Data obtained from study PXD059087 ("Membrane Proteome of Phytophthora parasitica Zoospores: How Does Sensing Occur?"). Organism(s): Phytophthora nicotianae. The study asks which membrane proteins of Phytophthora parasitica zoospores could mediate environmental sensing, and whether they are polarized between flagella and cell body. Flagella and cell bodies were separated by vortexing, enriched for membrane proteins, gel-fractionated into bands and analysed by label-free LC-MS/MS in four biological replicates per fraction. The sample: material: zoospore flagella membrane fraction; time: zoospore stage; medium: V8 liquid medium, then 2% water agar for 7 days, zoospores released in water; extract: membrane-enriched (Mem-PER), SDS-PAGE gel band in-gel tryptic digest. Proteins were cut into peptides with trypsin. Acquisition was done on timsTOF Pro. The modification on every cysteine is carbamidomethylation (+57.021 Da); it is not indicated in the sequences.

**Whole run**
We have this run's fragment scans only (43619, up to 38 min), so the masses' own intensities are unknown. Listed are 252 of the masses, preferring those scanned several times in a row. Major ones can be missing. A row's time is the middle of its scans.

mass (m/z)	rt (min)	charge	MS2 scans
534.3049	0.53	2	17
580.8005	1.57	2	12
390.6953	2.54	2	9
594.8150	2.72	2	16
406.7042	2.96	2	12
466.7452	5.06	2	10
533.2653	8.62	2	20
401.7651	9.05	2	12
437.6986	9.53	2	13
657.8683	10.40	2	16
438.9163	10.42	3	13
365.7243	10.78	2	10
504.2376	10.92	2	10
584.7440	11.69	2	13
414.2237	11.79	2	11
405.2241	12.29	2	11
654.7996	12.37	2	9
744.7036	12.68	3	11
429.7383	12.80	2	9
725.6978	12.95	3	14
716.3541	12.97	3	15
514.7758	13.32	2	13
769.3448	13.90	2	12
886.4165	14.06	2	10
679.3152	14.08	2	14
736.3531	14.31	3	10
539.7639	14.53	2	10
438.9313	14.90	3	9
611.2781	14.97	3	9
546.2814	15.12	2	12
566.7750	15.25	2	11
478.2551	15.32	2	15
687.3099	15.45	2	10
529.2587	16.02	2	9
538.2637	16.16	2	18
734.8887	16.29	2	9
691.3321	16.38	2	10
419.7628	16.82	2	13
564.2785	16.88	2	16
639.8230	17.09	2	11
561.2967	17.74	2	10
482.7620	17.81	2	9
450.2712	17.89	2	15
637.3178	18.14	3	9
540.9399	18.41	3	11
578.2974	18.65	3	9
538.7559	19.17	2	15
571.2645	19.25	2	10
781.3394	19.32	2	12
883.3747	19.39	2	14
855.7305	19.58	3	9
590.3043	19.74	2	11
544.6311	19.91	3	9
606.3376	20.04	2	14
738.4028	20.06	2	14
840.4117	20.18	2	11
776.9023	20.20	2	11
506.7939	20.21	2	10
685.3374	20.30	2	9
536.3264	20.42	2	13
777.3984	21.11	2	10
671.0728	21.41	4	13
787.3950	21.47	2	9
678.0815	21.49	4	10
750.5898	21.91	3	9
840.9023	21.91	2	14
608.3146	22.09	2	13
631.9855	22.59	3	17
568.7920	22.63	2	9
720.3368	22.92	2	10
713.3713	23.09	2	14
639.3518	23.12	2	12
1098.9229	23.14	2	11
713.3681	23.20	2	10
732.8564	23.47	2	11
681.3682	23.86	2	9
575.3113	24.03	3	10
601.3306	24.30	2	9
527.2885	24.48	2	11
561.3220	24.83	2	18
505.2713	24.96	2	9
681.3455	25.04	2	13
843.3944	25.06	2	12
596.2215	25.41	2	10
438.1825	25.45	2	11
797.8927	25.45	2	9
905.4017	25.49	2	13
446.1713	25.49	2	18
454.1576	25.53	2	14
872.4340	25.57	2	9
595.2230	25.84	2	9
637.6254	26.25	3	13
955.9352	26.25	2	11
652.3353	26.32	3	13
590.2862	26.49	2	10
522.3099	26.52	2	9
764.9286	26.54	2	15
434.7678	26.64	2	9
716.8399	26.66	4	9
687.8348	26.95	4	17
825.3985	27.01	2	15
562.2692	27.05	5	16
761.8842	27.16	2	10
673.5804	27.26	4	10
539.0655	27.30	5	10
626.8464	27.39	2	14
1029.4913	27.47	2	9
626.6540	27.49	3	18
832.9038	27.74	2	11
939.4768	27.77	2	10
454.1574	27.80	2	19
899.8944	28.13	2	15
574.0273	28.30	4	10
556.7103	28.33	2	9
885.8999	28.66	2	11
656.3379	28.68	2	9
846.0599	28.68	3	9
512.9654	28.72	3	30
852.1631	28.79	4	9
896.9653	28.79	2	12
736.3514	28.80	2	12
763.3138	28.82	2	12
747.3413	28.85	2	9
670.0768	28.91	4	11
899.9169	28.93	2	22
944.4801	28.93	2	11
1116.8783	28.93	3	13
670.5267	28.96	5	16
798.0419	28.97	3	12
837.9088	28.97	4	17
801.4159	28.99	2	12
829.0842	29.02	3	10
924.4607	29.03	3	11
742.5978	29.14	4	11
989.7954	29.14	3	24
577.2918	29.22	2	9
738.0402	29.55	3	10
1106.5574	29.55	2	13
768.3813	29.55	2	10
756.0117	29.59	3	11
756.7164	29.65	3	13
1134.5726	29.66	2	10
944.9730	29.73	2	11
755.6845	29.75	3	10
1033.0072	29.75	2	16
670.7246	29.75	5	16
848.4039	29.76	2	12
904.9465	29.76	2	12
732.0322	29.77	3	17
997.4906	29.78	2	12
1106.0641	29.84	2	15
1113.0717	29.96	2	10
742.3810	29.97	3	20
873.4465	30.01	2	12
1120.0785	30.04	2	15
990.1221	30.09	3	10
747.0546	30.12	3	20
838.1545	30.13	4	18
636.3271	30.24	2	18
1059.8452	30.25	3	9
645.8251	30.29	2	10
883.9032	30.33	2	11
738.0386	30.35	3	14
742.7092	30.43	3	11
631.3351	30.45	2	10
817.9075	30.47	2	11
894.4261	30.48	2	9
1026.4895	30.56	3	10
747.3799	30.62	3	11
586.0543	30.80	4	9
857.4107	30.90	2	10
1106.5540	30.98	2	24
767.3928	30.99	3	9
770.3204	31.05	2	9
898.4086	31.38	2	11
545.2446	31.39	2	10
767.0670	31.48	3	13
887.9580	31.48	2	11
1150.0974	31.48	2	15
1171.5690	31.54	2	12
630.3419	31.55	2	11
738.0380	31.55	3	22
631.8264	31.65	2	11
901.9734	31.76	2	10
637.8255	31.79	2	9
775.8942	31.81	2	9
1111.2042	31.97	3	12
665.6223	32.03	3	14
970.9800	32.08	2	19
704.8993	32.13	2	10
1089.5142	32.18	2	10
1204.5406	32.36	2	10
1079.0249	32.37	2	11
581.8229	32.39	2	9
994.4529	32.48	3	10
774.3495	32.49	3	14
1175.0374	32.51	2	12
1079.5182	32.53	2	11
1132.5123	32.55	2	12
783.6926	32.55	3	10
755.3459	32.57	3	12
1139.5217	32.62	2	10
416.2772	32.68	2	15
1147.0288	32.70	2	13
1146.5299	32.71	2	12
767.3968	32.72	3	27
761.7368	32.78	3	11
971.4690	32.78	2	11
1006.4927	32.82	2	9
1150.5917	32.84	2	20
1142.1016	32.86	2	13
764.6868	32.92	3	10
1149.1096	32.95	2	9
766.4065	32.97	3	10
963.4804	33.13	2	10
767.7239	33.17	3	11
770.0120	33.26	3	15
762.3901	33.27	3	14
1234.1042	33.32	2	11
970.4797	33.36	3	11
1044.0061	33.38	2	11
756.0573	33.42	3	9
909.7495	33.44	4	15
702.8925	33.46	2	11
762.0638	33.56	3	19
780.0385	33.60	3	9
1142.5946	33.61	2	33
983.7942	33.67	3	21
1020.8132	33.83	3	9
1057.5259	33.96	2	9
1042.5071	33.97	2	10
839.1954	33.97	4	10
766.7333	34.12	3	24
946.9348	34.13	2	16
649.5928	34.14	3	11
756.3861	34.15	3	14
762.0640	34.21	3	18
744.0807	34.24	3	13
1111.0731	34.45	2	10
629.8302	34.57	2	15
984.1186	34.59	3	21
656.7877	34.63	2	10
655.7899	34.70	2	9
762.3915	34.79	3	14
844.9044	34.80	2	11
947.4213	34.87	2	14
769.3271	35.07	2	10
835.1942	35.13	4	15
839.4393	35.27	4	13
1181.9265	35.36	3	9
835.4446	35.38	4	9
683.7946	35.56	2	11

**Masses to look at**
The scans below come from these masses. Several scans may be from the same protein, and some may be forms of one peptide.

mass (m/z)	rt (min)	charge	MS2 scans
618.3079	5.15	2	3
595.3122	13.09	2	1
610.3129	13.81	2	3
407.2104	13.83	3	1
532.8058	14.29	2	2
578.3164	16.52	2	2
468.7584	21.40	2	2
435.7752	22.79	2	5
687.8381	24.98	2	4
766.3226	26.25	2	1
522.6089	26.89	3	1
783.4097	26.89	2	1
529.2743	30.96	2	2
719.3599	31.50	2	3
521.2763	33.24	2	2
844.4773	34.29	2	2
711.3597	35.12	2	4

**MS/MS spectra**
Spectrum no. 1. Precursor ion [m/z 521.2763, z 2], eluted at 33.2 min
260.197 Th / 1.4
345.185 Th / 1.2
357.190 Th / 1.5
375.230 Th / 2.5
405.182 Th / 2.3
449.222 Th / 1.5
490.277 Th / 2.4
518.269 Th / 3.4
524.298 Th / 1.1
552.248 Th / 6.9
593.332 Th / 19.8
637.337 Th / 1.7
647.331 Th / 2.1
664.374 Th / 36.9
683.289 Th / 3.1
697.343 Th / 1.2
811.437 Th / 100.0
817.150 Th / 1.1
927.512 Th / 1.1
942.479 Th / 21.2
Assignments: 260.197 y2 +IK, 375.230 y3 +D, 593.332 y5 +AF, 664.374 y6 +A, 811.437 y7 +F, 942.479 y8 +M, 449.222 b4, 647.331 y6-NH3
First choice: VMFAAFDIK [high, 99%]
From: Mitochondrial inner membrane protease ATP23 (AM587_10002982, A0A0W8CG50)

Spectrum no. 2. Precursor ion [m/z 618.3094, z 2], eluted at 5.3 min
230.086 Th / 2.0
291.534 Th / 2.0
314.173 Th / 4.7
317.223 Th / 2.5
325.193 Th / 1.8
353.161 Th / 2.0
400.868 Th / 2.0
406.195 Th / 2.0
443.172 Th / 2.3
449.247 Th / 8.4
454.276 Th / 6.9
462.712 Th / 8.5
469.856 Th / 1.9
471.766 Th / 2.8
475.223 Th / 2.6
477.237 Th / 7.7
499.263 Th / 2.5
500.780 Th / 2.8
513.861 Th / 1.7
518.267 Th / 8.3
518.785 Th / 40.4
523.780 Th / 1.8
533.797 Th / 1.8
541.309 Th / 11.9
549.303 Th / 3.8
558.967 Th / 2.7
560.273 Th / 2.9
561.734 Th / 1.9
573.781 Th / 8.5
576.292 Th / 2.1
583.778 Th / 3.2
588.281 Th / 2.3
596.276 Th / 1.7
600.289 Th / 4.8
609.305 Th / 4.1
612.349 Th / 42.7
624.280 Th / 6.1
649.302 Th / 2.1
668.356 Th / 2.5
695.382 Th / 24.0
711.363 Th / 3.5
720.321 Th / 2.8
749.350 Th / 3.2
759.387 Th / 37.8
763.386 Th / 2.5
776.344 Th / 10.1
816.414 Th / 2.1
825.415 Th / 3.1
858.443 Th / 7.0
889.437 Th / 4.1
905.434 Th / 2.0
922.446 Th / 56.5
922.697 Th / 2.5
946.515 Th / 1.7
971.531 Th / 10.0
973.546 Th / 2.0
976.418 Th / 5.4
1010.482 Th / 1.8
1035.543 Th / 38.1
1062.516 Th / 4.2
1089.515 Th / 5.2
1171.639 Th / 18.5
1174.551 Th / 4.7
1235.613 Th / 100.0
Assignments: 317.223 y3 +GIK, 454.276 y4 +H, 541.309 y5 +S, 612.349 y6 +A, 759.387 y7 +M(ox), 922.446 y8 +Y, 1035.543 y9 +L, 518.267 y9++, 314.173 b3 +AEL, 477.237 b4 +Y, 624.280 b5 +M(ox), 976.418 b9, 1089.515 b10 +I, 905.434 y8-NH3, 971.531 y9-CH4SO, 573.781 y10-H2O++, 560.273 b5-CH4SO, 596.276 a5, 609.305 parent-H2O++, 1235.613 parent, 353.161 int ASHG, 443.172 int M(ox)ASH
First choice: AELYM(ox)ASHGIK [high, 99%]
From: Mitochondrial inner membrane protease ATP23 (AM587_10002982, A0A0W8CG50)

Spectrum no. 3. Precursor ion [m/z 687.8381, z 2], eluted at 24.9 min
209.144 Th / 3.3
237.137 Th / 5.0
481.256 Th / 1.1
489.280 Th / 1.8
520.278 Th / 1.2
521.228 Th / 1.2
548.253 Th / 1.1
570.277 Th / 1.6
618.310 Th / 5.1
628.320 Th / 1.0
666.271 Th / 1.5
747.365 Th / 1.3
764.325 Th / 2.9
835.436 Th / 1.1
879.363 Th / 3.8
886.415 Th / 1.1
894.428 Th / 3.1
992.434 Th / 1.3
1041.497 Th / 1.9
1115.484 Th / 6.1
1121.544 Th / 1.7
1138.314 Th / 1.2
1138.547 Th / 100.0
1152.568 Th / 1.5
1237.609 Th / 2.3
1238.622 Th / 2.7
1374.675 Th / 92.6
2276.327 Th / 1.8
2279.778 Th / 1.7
Assignments: 618.310 y5, 747.365 y6 +E, 894.428 y7 +F, 1041.497 y8 +F, 1138.547 y9 +P, 1237.609 y10 +V, 237.137 b2 +HV, 481.256 b4 +PF, 628.320 b5 +F, 886.415 b7 +EE, 1115.484 b9 +ND, 1374.675 parent, 764.325 int PFFEEN, 1238.622 y10 iso1
First choice: HVPFFEENDLK [high, 99%]
From: Mitochondrial inner membrane protease ATP23 (AM587_10002982, A0A0W8CG50)

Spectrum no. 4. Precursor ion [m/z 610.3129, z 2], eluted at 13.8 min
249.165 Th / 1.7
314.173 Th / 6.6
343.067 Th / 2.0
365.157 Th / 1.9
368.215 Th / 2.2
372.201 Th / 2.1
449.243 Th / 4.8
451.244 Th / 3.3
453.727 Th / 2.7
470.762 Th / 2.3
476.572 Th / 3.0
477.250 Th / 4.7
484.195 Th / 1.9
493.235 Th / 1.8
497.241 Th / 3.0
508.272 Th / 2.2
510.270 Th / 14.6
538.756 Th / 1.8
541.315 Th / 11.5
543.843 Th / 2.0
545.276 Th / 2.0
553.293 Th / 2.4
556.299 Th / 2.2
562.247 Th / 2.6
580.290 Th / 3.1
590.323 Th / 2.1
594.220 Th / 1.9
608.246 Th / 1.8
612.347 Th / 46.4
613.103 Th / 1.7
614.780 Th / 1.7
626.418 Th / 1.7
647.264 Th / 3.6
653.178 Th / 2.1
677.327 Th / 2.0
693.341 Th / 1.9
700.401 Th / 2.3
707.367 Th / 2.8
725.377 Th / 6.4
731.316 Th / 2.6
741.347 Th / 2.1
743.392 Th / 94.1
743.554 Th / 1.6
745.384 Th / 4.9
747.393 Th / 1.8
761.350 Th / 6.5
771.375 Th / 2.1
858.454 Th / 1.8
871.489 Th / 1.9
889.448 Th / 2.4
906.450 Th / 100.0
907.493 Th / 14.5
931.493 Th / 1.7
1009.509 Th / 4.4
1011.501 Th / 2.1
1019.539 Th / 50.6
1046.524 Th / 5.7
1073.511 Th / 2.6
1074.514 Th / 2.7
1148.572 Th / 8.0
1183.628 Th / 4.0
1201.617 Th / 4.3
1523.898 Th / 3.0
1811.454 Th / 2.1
Against scan 2, this peptide measures about 15.99 Da lighter. Shared peaks include scan 2's b3, y5 and y6. Shifted by that mass, divided by the ion's charge: that scan's b10 to 1073.511, y7 to 743.392, y8 to 906.450, y9 to 1019.539, y9++ to 510.270.
Assignments: 541.315 y5, 612.347 y6 +A, 743.392 y7 +M, 372.201 y7++, 906.450 y8 +Y, 453.727 y8++, 1019.539 y9 +L, 510.270 y9++, 1148.572 y10 +E, 314.173 b3 +AEL, 1073.511 b10, 725.377 y7-H2O, 1074.514 b10 iso1
First choice: AELYMASHGIK [high, 99%]
From: Mitochondrial inner membrane protease ATP23 (AM587_10002982, A0A0W8CG50)

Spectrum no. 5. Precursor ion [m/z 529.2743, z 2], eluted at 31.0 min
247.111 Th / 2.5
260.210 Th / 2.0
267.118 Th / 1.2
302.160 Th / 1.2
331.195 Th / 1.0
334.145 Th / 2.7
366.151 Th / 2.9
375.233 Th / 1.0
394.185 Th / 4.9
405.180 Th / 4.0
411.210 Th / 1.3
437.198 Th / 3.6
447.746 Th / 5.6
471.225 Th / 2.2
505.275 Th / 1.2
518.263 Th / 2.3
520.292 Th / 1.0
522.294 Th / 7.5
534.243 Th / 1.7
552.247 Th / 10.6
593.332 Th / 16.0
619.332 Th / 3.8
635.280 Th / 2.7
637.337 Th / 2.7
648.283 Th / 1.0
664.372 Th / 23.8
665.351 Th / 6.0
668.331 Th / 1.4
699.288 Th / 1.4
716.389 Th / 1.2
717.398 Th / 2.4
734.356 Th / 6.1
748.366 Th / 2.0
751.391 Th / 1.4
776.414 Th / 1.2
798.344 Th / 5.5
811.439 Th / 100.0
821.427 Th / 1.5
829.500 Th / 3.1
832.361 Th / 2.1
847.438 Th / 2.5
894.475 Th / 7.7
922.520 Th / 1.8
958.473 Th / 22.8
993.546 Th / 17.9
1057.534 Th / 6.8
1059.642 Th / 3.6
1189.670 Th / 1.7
Against scan 1, this peptide measures about 16.00 Da heavier. Shared peaks include that scan's y5, y6 and y7. Shifted by that mass: that scan's y8 to 958.473.
Assignments: 522.294 y4, 593.332 y5 +A, 664.372 y6 +A, 811.439 y7 +F, 958.473 y8 +M(ox), 247.111 b2 +VM(ox), 394.185 b3 +F, 798.344 b7, 505.275 y4-NH3, 894.475 y8-CH4SO, 471.225 y8-NH3++, 734.356 b7-CH4SO, 847.438 b8-CH4SO, 366.151 int M(ox)FA, 405.180 int AAFD
First choice: VM(ox)FAAFDIK [high, 99%]
From: Mitochondrial inner membrane protease ATP23 (AM587_10002982, A0A0W8CG50)

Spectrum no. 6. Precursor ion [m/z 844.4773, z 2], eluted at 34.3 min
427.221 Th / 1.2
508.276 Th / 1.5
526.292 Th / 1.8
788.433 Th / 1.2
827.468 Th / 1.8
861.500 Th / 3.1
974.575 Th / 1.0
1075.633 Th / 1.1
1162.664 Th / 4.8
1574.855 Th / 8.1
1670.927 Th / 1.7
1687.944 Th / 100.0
Assignments: 861.500 y7, 974.575 y8 +I, 1075.633 y9 +T, 1162.664 y10 +S, 1574.855 y14, 427.221 b4, 526.292 b5 +V, 508.276 b5-H2O, 1687.944 parent
First choice: LPESVSTINQALFIR [fairly high, 90%]
From: Mitochondrial inner membrane protease ATP23 (AM587_10002982, A0A0W8CG50)

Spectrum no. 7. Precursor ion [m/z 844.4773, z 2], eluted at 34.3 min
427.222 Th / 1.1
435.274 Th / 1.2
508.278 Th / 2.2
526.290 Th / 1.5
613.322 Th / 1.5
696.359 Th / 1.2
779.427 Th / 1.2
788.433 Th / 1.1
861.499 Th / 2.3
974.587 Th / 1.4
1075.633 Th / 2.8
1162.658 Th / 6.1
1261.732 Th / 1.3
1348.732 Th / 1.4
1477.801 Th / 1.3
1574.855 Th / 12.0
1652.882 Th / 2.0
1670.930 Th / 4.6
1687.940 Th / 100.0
Same precursor as scan 6 and at about the same time. Recurring here: scan 6's b4, b5, y7, y8, y9, y10 and y14.
Assignments: 435.274 y3 +FIR, 861.499 y7, 974.587 y8 +I, 1075.633 y9 +T, 1162.658 y10 +S, 1261.732 y11 +V, 1477.801 y13 +ES, 1574.855 y14 +P, 427.222 b4, 526.290 b5 +V, 613.322 b6 +S, 779.427 y14-NH3++, 508.278 b5-H2O, 696.359 b7-H2O, 1687.940 parent
First choice: LPESVSTINQALFIR [high, 99%]
From: Mitochondrial inner membrane protease ATP23 (AM587_10002982, A0A0W8CG50)

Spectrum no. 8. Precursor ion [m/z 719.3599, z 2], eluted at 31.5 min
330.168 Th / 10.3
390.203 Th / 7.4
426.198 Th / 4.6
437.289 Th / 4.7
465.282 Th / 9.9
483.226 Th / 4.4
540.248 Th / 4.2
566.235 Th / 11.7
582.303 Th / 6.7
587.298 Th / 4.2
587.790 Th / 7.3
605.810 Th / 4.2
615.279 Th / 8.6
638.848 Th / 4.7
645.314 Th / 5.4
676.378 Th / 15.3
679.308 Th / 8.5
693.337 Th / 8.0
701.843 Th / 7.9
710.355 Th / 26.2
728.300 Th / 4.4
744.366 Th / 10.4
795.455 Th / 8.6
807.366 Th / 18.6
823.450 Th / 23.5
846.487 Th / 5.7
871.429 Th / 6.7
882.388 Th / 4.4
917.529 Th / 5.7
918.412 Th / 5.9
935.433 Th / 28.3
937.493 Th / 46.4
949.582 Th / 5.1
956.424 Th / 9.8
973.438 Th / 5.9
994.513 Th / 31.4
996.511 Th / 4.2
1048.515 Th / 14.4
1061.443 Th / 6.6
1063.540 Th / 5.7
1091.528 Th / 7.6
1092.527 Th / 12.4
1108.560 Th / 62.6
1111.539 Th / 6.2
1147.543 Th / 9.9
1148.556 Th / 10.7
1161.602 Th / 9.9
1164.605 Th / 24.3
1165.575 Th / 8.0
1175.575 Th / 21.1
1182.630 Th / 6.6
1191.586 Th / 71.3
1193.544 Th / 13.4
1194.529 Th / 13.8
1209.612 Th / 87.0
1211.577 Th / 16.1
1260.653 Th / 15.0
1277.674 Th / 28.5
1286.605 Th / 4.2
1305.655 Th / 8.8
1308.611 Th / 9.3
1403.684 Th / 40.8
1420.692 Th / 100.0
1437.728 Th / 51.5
Assignments: 566.235 y4, 679.308 y5 +L, 807.366 y6 +Q, 935.433 y7 +Q, 1048.515 y8 +I, 1161.602 y9 +L, 390.203 b3 +EFL, 871.429 y7-CH4SO, 918.412 y7-NH3, 710.355 parent-H2O++
First choice: EFLIQQLDEM(ox)R [fairly high, 90%]
From: Mitochondrial inner membrane protease ATP23 (AM587_10002982, A0A0W8CG50)

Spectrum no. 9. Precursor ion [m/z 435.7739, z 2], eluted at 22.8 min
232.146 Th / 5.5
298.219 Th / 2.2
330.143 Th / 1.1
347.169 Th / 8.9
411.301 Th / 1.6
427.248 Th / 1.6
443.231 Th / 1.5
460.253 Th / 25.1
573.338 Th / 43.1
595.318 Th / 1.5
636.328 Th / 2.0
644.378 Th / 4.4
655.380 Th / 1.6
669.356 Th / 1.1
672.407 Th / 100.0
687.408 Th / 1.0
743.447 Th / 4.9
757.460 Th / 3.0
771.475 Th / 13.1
Assignments: 347.169 y3 +N(deam)GR, 460.253 y4 +L, 573.338 y5 +L, 672.407 y6 +V, 771.475 y7 +V, 411.301 b4, 330.143 y3-NH3, 443.231 y4-NH3, 655.380 y6-NH3
First choice: VVVLLN(deam)GR [high, 98%]
From: Platelet-activating factor acetylhydrolase IB subunit alpha (AM588_10006280, A0A0W8DKH9)

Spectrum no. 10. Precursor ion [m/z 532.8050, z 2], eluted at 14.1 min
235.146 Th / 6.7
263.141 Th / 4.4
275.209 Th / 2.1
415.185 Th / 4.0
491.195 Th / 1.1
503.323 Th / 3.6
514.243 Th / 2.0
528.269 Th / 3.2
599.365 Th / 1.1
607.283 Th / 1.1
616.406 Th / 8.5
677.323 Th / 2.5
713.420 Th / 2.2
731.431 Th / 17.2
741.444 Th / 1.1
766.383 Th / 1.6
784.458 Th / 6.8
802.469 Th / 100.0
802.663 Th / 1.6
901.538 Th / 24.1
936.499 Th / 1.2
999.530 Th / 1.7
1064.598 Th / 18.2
Assignments: 275.209 y2 +KK, 503.323 y4 +DL, 616.406 y5 +I, 731.431 y6 +D, 802.469 y7 +A, 901.538 y8 +V, 263.141 b2 +YV, 677.323 b6, 713.420 y6-H2O, 784.458 y7-H2O, 235.146 a2, 1064.598 parent, 415.185 int ADID
First choice: YVADIDLKK [high, 99%]
From: Platelet-activating factor acetylhydrolase IB subunit alpha (AM588_10006280, A0A0W8DKH9)

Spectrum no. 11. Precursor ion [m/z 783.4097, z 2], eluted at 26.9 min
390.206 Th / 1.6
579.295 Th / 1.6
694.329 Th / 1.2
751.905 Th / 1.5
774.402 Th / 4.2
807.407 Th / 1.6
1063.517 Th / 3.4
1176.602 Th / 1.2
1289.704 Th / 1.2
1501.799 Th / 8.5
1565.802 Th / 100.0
Relative to scan 8, this peptide measures about 128.10 Da heavier. Shared peaks include that scan's b3. Shifted by that mass: that scan's y4 to 694.329 (y5 here), y5 to 807.407 (y6 here), y7 to 1063.517 (y8 here), y8 to 1176.602 (y9 here), y9 to 1289.704 (y10 here).
Assignments: 579.295 y4, 694.329 y5 +D, 807.407 y6 +L, 1063.517 y8 +QQ, 1176.602 y9 +I, 1289.704 y10 +L, 390.206 b3 +EFL, 774.402 parent-H2O++, 1565.802 parent
First choice: EFLIQQLDEM(ox)RK [fairly high, 90%]
From: Mitochondrial inner membrane protease ATP23 (AM587_10002982, A0A0W8CG50)

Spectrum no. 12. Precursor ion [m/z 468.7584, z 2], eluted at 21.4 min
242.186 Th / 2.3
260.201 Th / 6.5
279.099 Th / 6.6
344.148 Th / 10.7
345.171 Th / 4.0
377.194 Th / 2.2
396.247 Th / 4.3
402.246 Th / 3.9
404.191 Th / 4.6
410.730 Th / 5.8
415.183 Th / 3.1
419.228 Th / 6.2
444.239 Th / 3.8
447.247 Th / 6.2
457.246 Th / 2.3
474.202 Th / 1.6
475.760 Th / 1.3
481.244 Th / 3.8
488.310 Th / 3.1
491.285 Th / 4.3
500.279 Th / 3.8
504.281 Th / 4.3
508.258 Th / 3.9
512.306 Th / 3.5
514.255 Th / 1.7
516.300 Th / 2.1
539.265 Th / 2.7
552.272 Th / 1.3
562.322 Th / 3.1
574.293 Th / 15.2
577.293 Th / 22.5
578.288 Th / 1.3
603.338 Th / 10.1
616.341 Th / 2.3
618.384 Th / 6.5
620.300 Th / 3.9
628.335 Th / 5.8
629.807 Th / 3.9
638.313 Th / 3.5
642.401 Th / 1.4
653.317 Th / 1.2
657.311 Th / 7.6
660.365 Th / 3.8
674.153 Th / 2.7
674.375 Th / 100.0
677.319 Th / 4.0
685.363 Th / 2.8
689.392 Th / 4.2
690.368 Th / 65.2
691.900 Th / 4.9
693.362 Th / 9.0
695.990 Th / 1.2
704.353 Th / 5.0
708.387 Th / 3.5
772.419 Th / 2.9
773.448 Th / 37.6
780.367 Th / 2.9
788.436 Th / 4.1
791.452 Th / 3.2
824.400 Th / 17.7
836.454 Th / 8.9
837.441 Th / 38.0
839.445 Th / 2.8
Relative to scan 10, this peptide measures about 128.09 Da lighter. Recurring here: scan 10's b6. Shifted by that mass: that scan's y5 to 488.310 (y4 here), y6 to 603.338 (y5 here), y7 to 674.375 (y6 here), y8 to 773.448 (y7 here).
Assignments: 260.201 y2 +LK, 488.310 y4 +ID, 603.338 y5 +D, 674.375 y6 +A, 773.448 y7 +V, 677.319 b6, 242.186 y2-H2O, 344.148 int DID, 415.183 int ADID
First choice: YVADIDLK [medium, 80%]
From: Platelet-activating factor acetylhydrolase IB subunit alpha (AM588_10006280, A0A0W8DKH9), if the peptide is right

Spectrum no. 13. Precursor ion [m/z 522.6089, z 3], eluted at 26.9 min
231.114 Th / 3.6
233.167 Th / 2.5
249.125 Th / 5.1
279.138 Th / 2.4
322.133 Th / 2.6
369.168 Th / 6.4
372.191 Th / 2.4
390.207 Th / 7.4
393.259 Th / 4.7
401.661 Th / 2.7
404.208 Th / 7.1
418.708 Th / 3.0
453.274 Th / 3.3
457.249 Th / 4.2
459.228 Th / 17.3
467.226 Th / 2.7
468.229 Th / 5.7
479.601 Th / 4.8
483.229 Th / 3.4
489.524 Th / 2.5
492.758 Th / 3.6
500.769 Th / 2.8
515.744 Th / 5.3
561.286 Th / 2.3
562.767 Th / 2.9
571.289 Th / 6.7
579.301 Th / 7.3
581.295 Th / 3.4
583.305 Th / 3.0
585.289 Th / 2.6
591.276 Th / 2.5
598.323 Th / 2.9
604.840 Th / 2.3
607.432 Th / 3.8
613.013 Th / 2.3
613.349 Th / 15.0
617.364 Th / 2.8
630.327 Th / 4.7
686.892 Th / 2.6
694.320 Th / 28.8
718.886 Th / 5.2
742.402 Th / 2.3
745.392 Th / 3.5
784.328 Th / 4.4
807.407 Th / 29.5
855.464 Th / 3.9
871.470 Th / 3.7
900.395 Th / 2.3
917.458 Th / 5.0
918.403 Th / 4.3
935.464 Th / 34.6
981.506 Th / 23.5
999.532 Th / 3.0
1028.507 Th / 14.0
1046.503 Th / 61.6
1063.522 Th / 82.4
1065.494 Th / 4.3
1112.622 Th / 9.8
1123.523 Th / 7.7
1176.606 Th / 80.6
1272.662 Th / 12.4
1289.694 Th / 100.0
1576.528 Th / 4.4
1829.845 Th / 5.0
The same neutral mass as scan 11, at another charge and at about the same time. The peaks in common include that scan's b3, y4, y5, y6, y8, y9 and y10.
Assignments: 579.301 y4, 694.320 y5 +D, 807.407 y6 +L, 404.208 y6++, 935.464 y7 +Q, 468.229 y7++, 1063.522 y8 +Q, 1176.606 y9 +I, 1289.694 y10 +L, 718.886 y11++ +F, 390.207 b3 +EFL, 561.286 y4-H2O, 630.327 y5-CH4SO, 871.470 y7-CH4SO, 917.458 y7-H2O, 459.228 y7-H2O++, 999.532 y8-CH4SO, 1046.503 y8-NH3, 1272.662 y10-NH3, 372.191 b3-H2O, 855.464 b7-NH3, 249.125 a2
First choice: EFLIQQLDEM(ox)RK [high, 99%]
From: Mitochondrial inner membrane protease ATP23 (AM587_10002982, A0A0W8CG50)

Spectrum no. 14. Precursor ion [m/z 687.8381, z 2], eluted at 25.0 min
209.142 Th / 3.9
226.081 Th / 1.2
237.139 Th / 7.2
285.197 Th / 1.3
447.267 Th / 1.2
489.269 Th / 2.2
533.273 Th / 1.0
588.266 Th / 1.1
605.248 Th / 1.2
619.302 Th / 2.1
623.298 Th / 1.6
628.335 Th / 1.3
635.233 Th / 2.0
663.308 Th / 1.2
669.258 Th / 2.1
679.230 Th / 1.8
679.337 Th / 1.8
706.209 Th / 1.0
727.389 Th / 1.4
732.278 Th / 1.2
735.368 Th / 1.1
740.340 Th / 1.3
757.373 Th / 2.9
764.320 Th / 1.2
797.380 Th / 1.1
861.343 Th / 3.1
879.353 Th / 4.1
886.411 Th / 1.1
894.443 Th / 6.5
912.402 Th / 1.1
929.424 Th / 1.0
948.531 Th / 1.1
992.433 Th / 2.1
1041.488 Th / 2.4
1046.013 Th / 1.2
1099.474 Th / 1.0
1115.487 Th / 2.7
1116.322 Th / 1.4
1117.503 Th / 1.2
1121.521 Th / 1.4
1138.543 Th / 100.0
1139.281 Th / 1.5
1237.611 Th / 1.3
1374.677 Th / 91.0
The same precursor as scan 3 and at about the same time. The peaks in common include scan 3's b2, b5, b7, b9, y8, y9 and y10.
Assignments: 489.269 y4, 1041.488 y8, 1138.543 y9 +P, 1237.611 y10 +V, 619.302 y10++, 237.139 b2 +HV, 628.335 b5 +PFF, 757.373 b6 +E, 886.411 b7 +E, 1115.487 b9 +ND, 1121.521 y9-NH3, 209.142 a2, 679.337 parent-NH3++, 1374.677 parent
First choice: HVPFFEENDLK [high, 99%]
From: Mitochondrial inner membrane protease ATP23 (AM587_10002982, A0A0W8CG50)

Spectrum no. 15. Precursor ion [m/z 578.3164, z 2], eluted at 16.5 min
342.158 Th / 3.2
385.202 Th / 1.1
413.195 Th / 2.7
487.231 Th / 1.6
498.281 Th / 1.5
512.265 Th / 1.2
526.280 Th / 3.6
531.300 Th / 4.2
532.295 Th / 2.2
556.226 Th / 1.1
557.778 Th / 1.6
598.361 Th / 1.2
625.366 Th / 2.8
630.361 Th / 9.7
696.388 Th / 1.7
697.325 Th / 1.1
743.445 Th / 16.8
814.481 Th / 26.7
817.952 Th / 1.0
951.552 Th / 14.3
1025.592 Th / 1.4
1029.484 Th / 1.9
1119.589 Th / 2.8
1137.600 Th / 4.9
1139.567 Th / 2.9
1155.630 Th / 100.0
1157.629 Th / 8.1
Assignments: 630.361 y6, 743.445 y7 +I, 814.481 y8 +A, 342.158 b3 +FGH, 413.195 b4 +A, 526.280 b5 +I, 696.388 b7 +VA, 385.202 a4, 1155.630 parent
First choice: FGHAIVAGIDR [high, 99%]
From: Platelet-activating factor acetylhydrolase IB subunit alpha (AM588_10006280, A0A0W8DKH9)

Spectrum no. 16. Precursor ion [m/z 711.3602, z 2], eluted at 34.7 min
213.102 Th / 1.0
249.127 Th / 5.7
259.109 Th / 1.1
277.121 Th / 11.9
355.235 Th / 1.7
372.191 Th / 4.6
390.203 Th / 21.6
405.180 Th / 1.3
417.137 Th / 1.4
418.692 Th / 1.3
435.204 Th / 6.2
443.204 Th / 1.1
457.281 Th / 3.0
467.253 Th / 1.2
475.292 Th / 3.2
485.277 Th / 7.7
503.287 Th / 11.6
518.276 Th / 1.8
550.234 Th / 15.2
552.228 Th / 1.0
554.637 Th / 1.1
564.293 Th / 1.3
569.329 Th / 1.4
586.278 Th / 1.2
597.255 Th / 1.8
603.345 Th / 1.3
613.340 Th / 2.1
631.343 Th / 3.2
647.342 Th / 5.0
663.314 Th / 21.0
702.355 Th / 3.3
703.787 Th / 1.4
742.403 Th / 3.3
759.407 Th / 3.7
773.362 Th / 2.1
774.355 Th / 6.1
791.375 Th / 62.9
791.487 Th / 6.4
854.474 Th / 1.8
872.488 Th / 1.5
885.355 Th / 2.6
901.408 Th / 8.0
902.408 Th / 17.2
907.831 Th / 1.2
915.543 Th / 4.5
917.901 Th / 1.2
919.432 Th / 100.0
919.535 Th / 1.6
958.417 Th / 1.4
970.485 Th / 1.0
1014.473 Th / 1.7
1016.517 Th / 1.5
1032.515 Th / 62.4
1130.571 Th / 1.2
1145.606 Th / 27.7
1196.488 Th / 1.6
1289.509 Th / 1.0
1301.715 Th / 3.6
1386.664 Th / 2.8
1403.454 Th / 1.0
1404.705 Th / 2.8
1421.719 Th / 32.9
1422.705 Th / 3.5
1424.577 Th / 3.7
Compared with scan 8, the neutral mass is about 16.00 Da lighter. Shared peaks include that scan's b3. Moved by the same mass: that scan's y4 to 550.234, y5 to 663.314, y6 to 791.375, y7 to 919.432, y8 to 1032.515.
Assignments: 435.204 y3 +EMR, 550.234 y4 +D, 663.314 y5 +L, 791.375 y6 +Q, 919.432 y7 +Q, 1032.515 y8 +I, 1145.606 y9 +L, 277.121 b2 +EF, 390.203 b3 +L, 503.287 b4 +I, 631.343 b5 +Q, 759.407 b6 +Q, 872.488 b7 +L, 773.362 y6-H2O, 774.355 y6-NH3, 901.408 y7-H2O, 902.408 y7-NH3, 564.293 y9-H2O++, 259.109 b2-H2O, 372.191 b3-H2O, 485.277 b4-H2O, 613.340 b5-H2O, 854.474 b7-H2O, 970.485 b8-NH3, 249.127 a2, 475.292 a4, 702.355 parent-H2O++, 1421.719 parent, 355.235 int LIQ
First choice: EFLIQQLDEMR [high, 99%]
From: Mitochondrial inner membrane protease ATP23 (AM587_10002982, A0A0W8CG50)

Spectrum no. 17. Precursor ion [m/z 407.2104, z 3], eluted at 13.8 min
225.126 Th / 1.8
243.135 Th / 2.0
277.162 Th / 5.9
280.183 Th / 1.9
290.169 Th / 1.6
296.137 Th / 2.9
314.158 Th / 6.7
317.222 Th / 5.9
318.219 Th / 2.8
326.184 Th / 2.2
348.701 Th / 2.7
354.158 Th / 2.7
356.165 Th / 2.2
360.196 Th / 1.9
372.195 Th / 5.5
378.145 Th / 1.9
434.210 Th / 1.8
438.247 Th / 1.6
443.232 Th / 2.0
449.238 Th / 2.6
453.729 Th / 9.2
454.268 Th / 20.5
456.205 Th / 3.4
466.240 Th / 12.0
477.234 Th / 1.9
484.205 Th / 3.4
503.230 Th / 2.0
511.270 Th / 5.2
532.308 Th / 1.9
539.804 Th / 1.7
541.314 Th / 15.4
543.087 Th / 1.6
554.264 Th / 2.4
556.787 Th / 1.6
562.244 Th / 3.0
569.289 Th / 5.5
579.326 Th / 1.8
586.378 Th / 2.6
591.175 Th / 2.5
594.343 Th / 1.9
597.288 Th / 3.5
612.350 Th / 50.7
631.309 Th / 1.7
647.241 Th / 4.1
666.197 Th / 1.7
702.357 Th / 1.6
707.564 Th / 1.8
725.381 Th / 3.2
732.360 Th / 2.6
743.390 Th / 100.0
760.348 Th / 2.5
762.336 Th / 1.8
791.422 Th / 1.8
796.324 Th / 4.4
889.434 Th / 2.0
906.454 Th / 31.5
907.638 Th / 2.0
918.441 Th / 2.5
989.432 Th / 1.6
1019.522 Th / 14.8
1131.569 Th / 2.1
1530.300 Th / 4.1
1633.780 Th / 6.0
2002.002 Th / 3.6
Same neutral mass as scan 4, in a different charge state and at about the same time. Recurring here: that scan's y5, y6, y7, y7++, y8, y8++ and y9.
Assignments: 317.222 y3 +GIK, 541.314 y5 +SH, 612.350 y6 +A, 743.390 y7 +M, 372.195 y7++, 906.454 y8 +Y, 453.729 y8++, 1019.522 y9 +L, 477.234 b4, 594.343 y6-H2O, 725.381 y7-H2O, 889.434 y8-NH3, 1131.569 y10-NH3, 449.238 a4, 225.126 int EL-H2O, 243.135 int EL, 296.137 int ASH
First choice: AELYMASHGIK [high, 99%]
From: Mitochondrial inner membrane protease ATP23 (AM587_10002982, A0A0W8CG50)

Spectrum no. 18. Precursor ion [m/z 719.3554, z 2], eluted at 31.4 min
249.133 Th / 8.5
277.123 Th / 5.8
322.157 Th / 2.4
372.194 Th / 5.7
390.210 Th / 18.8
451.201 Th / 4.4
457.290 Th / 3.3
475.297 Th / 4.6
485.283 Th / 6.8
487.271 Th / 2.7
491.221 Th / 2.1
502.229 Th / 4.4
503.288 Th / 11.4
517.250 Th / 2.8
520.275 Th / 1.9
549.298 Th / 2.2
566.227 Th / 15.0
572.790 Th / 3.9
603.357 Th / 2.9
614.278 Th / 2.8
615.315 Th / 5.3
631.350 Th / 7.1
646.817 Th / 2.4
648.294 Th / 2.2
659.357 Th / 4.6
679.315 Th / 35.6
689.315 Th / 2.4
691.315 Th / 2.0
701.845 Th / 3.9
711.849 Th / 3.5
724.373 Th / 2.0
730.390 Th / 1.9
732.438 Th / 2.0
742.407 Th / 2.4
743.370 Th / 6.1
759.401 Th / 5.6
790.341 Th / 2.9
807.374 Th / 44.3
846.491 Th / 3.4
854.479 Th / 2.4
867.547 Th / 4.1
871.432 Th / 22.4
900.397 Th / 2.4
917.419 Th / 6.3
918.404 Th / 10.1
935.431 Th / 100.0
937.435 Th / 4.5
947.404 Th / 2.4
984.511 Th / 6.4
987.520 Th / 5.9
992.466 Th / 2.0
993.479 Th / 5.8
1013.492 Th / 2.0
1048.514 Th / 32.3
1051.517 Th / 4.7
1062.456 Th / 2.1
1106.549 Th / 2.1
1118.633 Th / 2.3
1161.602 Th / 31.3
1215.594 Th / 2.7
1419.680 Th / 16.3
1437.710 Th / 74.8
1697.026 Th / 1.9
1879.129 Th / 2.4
The same precursor as scan 8 and at about the same time. Recurring here: scan 8's b3, y4, y5, y6, y7, y8 and y9.
Assignments: 322.157 y2 +M(ox)R, 451.201 y3 +E, 566.227 y4 +D, 679.315 y5 +L, 807.374 y6 +Q, 935.431 y7 +Q, 1048.514 y8 +I, 1161.602 y9 +L, 277.123 b2 +EF, 390.210 b3 +L, 503.288 b4 +I, 631.350 b5 +Q, 759.401 b6 +Q, 987.520 b8 +LD, 502.229 y4-CH4SO, 615.315 y5-CH4SO, 743.370 y6-CH4SO, 790.341 y6-NH3, 871.432 y7-CH4SO, 917.419 y7-H2O, 918.404 y7-NH3, 572.790 y9-NH3++, 372.194 b3-H2O, 485.283 b4-H2O, 854.479 b7-H2O, 475.297 a4, 603.357 a5, 1437.710 parent
First choice: EFLIQQLDEM(ox)R [high, 99%]
From: Mitochondrial inner membrane protease ATP23 (AM587_10002982, A0A0W8CG50)

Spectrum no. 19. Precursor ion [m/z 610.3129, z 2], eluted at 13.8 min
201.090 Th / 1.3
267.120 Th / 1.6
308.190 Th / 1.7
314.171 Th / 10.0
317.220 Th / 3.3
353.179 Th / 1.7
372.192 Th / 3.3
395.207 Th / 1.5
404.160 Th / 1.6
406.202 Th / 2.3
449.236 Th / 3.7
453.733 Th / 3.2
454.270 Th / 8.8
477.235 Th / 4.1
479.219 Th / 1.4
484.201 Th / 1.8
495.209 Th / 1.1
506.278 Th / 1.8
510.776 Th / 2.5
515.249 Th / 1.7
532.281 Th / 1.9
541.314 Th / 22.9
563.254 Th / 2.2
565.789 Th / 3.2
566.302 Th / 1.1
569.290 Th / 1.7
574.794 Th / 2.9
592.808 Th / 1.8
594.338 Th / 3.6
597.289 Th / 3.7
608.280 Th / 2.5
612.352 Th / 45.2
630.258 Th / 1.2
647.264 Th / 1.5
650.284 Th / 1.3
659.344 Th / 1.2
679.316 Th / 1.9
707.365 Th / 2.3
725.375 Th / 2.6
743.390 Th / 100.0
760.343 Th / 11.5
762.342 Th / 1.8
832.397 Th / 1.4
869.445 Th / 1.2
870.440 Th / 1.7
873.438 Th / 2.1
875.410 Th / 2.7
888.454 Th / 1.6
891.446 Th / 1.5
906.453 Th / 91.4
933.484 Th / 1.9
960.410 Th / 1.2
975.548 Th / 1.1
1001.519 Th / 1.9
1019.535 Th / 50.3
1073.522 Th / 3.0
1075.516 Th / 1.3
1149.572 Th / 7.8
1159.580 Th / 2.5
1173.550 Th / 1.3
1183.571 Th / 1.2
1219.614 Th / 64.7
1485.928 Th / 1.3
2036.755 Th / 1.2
The same precursor as scan 4 and at about the same time. Recurring here: that scan's b10, y5, y6, y7, y7++, y8, y8++ and y9.
Assignments: 317.220 y3 +GIK, 454.270 y4 +H, 541.314 y5 +S, 612.352 y6 +A, 743.390 y7 +M, 372.192 y7++, 906.453 y8 +Y, 453.733 y8++, 1019.535 y9 +L, 574.794 y10++ +E, 201.090 b2 +AE, 314.171 b3 +L, 477.235 b4 +Y, 608.280 b5 +M, 679.316 b6 +A, 960.410 b9 +SHG, 1073.522 b10 +I, 594.338 y6-H2O, 725.375 y7-H2O, 888.454 y8-H2O, 1001.519 y9-H2O, 565.789 y10-H2O++, 1219.614 parent, 395.207 int SHGI, 406.202 int ELY
First choice: AELYMASHGIK [high, 99%]
From: Mitochondrial inner membrane protease ATP23 (AM587_10002982, A0A0W8CG50)

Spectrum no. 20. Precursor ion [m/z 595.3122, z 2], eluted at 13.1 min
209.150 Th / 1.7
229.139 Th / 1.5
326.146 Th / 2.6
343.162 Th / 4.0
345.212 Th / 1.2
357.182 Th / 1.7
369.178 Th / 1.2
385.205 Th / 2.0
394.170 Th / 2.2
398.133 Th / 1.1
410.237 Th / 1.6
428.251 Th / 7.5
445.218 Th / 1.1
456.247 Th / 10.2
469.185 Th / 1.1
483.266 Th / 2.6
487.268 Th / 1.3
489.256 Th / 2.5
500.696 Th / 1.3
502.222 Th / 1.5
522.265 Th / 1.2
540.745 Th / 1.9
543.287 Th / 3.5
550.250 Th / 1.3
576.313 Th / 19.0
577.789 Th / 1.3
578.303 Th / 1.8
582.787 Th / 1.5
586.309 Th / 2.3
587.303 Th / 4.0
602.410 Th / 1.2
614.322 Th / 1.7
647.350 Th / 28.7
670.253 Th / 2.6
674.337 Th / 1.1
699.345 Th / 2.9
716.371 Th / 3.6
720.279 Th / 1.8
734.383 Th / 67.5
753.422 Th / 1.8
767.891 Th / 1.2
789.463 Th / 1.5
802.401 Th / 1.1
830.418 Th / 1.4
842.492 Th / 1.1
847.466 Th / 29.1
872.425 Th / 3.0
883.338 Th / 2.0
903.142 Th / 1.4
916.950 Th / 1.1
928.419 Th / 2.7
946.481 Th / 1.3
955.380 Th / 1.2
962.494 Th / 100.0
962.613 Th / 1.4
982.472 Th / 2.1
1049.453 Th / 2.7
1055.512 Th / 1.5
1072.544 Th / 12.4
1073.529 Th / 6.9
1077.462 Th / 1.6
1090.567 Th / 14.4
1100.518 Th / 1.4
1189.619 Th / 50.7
Assignments: 576.313 y5, 647.350 y6 +A, 734.383 y7 +S, 847.466 y8 +L, 962.494 y9 +D, 343.162 b3 +VQD, 456.247 b4 +L, 614.322 b6 +SA, 716.371 y7-H2O, 1072.544 y10-H2O, 1073.529 y10-NH3, 428.251 a4, 586.309 parent-H2O++, 1189.619 parent
First choice: VQDLSASSNLR [high, 99%]
From: Uncharacterized protein (AM588_10008965, A0A0W8D7J5)

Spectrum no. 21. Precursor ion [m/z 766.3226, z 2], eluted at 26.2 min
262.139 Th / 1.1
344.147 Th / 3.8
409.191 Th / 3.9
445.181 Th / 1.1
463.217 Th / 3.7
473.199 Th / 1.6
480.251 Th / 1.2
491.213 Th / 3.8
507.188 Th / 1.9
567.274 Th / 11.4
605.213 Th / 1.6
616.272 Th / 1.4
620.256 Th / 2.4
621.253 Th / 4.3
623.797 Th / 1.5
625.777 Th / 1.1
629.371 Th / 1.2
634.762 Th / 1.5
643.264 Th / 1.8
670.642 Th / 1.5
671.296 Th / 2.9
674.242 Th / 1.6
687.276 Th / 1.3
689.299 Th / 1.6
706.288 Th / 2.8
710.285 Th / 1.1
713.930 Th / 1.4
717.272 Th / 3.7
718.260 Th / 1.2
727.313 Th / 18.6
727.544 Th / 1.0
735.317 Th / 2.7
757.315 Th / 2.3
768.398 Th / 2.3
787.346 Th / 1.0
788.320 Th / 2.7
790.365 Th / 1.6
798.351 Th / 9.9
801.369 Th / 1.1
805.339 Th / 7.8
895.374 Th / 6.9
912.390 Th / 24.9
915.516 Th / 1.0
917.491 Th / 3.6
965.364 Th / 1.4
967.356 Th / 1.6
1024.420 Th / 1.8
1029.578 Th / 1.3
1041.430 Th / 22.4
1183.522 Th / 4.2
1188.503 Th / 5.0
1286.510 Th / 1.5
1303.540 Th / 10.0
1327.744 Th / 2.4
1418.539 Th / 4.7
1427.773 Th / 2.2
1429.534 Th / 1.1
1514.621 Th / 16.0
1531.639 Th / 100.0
Assignments: 262.139 y2 +DK, 480.251 y4 +AF, 567.274 y5 +S, 727.313 y6 +C, 798.351 y7 +A, 912.390 y8 +N, 1041.430 y9 +E, 1188.503 y10 +F, 1303.540 y11 +D, 1418.539 y12 +D, 344.147 b3 +LDD, 491.213 b4 +F, 620.256 b5 +E, 805.339 b7 +NA, 965.364 b8 +C, 463.217 y4-NH3, 710.285 y6-NH3, 895.374 y8-NH3, 1024.420 y9-NH3, 1286.510 y11-NH3, 643.264 y11-H2O++, 473.199 b4-H2O, 717.272 b6-NH3, 788.320 b7-NH3, 757.315 parent-H2O++, 1531.639 parent
First choice: LDDFENACSAFDK [high, 99%]
From: Mitogen-activated protein kinase kinase 2 (AM588_10008210, W2KLC9)

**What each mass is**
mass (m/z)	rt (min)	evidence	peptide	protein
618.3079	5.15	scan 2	AELYM(ox)ASHGIK	Mitochondrial inner membrane protease ATP23 (A0A0W8CG50)
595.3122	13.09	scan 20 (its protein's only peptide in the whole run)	VQDLSASSNLR	Uncharacterized protein (A0A0W8D7J5) (rests on one peptide)
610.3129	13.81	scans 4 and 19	AELYMASHGIK	Mitochondrial inner membrane protease ATP23 (A0A0W8CG50)
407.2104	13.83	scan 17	AELYMASHGIK	Mitochondrial inner membrane protease ATP23 (A0A0W8CG50)
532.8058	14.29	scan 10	YVADIDLKK	Platelet-activating factor acetylhydrolase IB subunit alpha (A0A0W8DKH9)
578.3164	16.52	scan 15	FGHAIVAGIDR	Platelet-activating factor acetylhydrolase IB subunit alpha (A0A0W8DKH9)
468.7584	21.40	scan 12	YVADIDLK (uncertain)	Platelet-activating factor acetylhydrolase IB subunit alpha (A0A0W8DKH9), if the peptide is right
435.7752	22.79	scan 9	VVVLLN(deam)GR	Platelet-activating factor acetylhydrolase IB subunit alpha (A0A0W8DKH9)
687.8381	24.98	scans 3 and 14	HVPFFEENDLK	Mitochondrial inner membrane protease ATP23 (A0A0W8CG50)
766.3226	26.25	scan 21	LDDFENACSAFDK	Mitogen-activated protein kinase kinase 2 (W2KLC9)
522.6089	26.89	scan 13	EFLIQQLDEM(ox)RK	Mitochondrial inner membrane protease ATP23 (A0A0W8CG50)
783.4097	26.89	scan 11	EFLIQQLDEM(ox)RK	Mitochondrial inner membrane protease ATP23 (A0A0W8CG50)
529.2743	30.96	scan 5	VM(ox)FAAFDIK	Mitochondrial inner membrane protease ATP23 (A0A0W8CG50)
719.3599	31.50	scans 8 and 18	EFLIQQLDEM(ox)R	Mitochondrial inner membrane protease ATP23 (A0A0W8CG50)
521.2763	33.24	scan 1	VMFAAFDIK	Mitochondrial inner membrane protease ATP23 (A0A0W8CG50)
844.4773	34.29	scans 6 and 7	LPESVSTINQALFIR	Mitochondrial inner membrane protease ATP23 (A0A0W8CG50)
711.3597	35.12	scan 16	EFLIQQLDEMR	Mitochondrial inner membrane protease ATP23 (A0A0W8CG50)

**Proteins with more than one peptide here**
- Scans 1, 2, 3, 4, 5, 6, 7, 8, 11, 13, 14, 16, 17, 18 and 19: 6 peptides of Mitochondrial inner membrane protease ATP23 (AM587_10002982, A0A0W8CG50). These scans cover residues 195-205, 225-236, 243-262 and 288-302 of its 316 residues.
- Scans 9, 10 and 15: 3 peptides of Platelet-activating factor acetylhydrolase IB subunit alpha (AM588_10006280, A0A0W8DKH9). These scans cover residues 37-44, 65-75 and 112-120 of its 172 residues. Scan 12 may belong here too.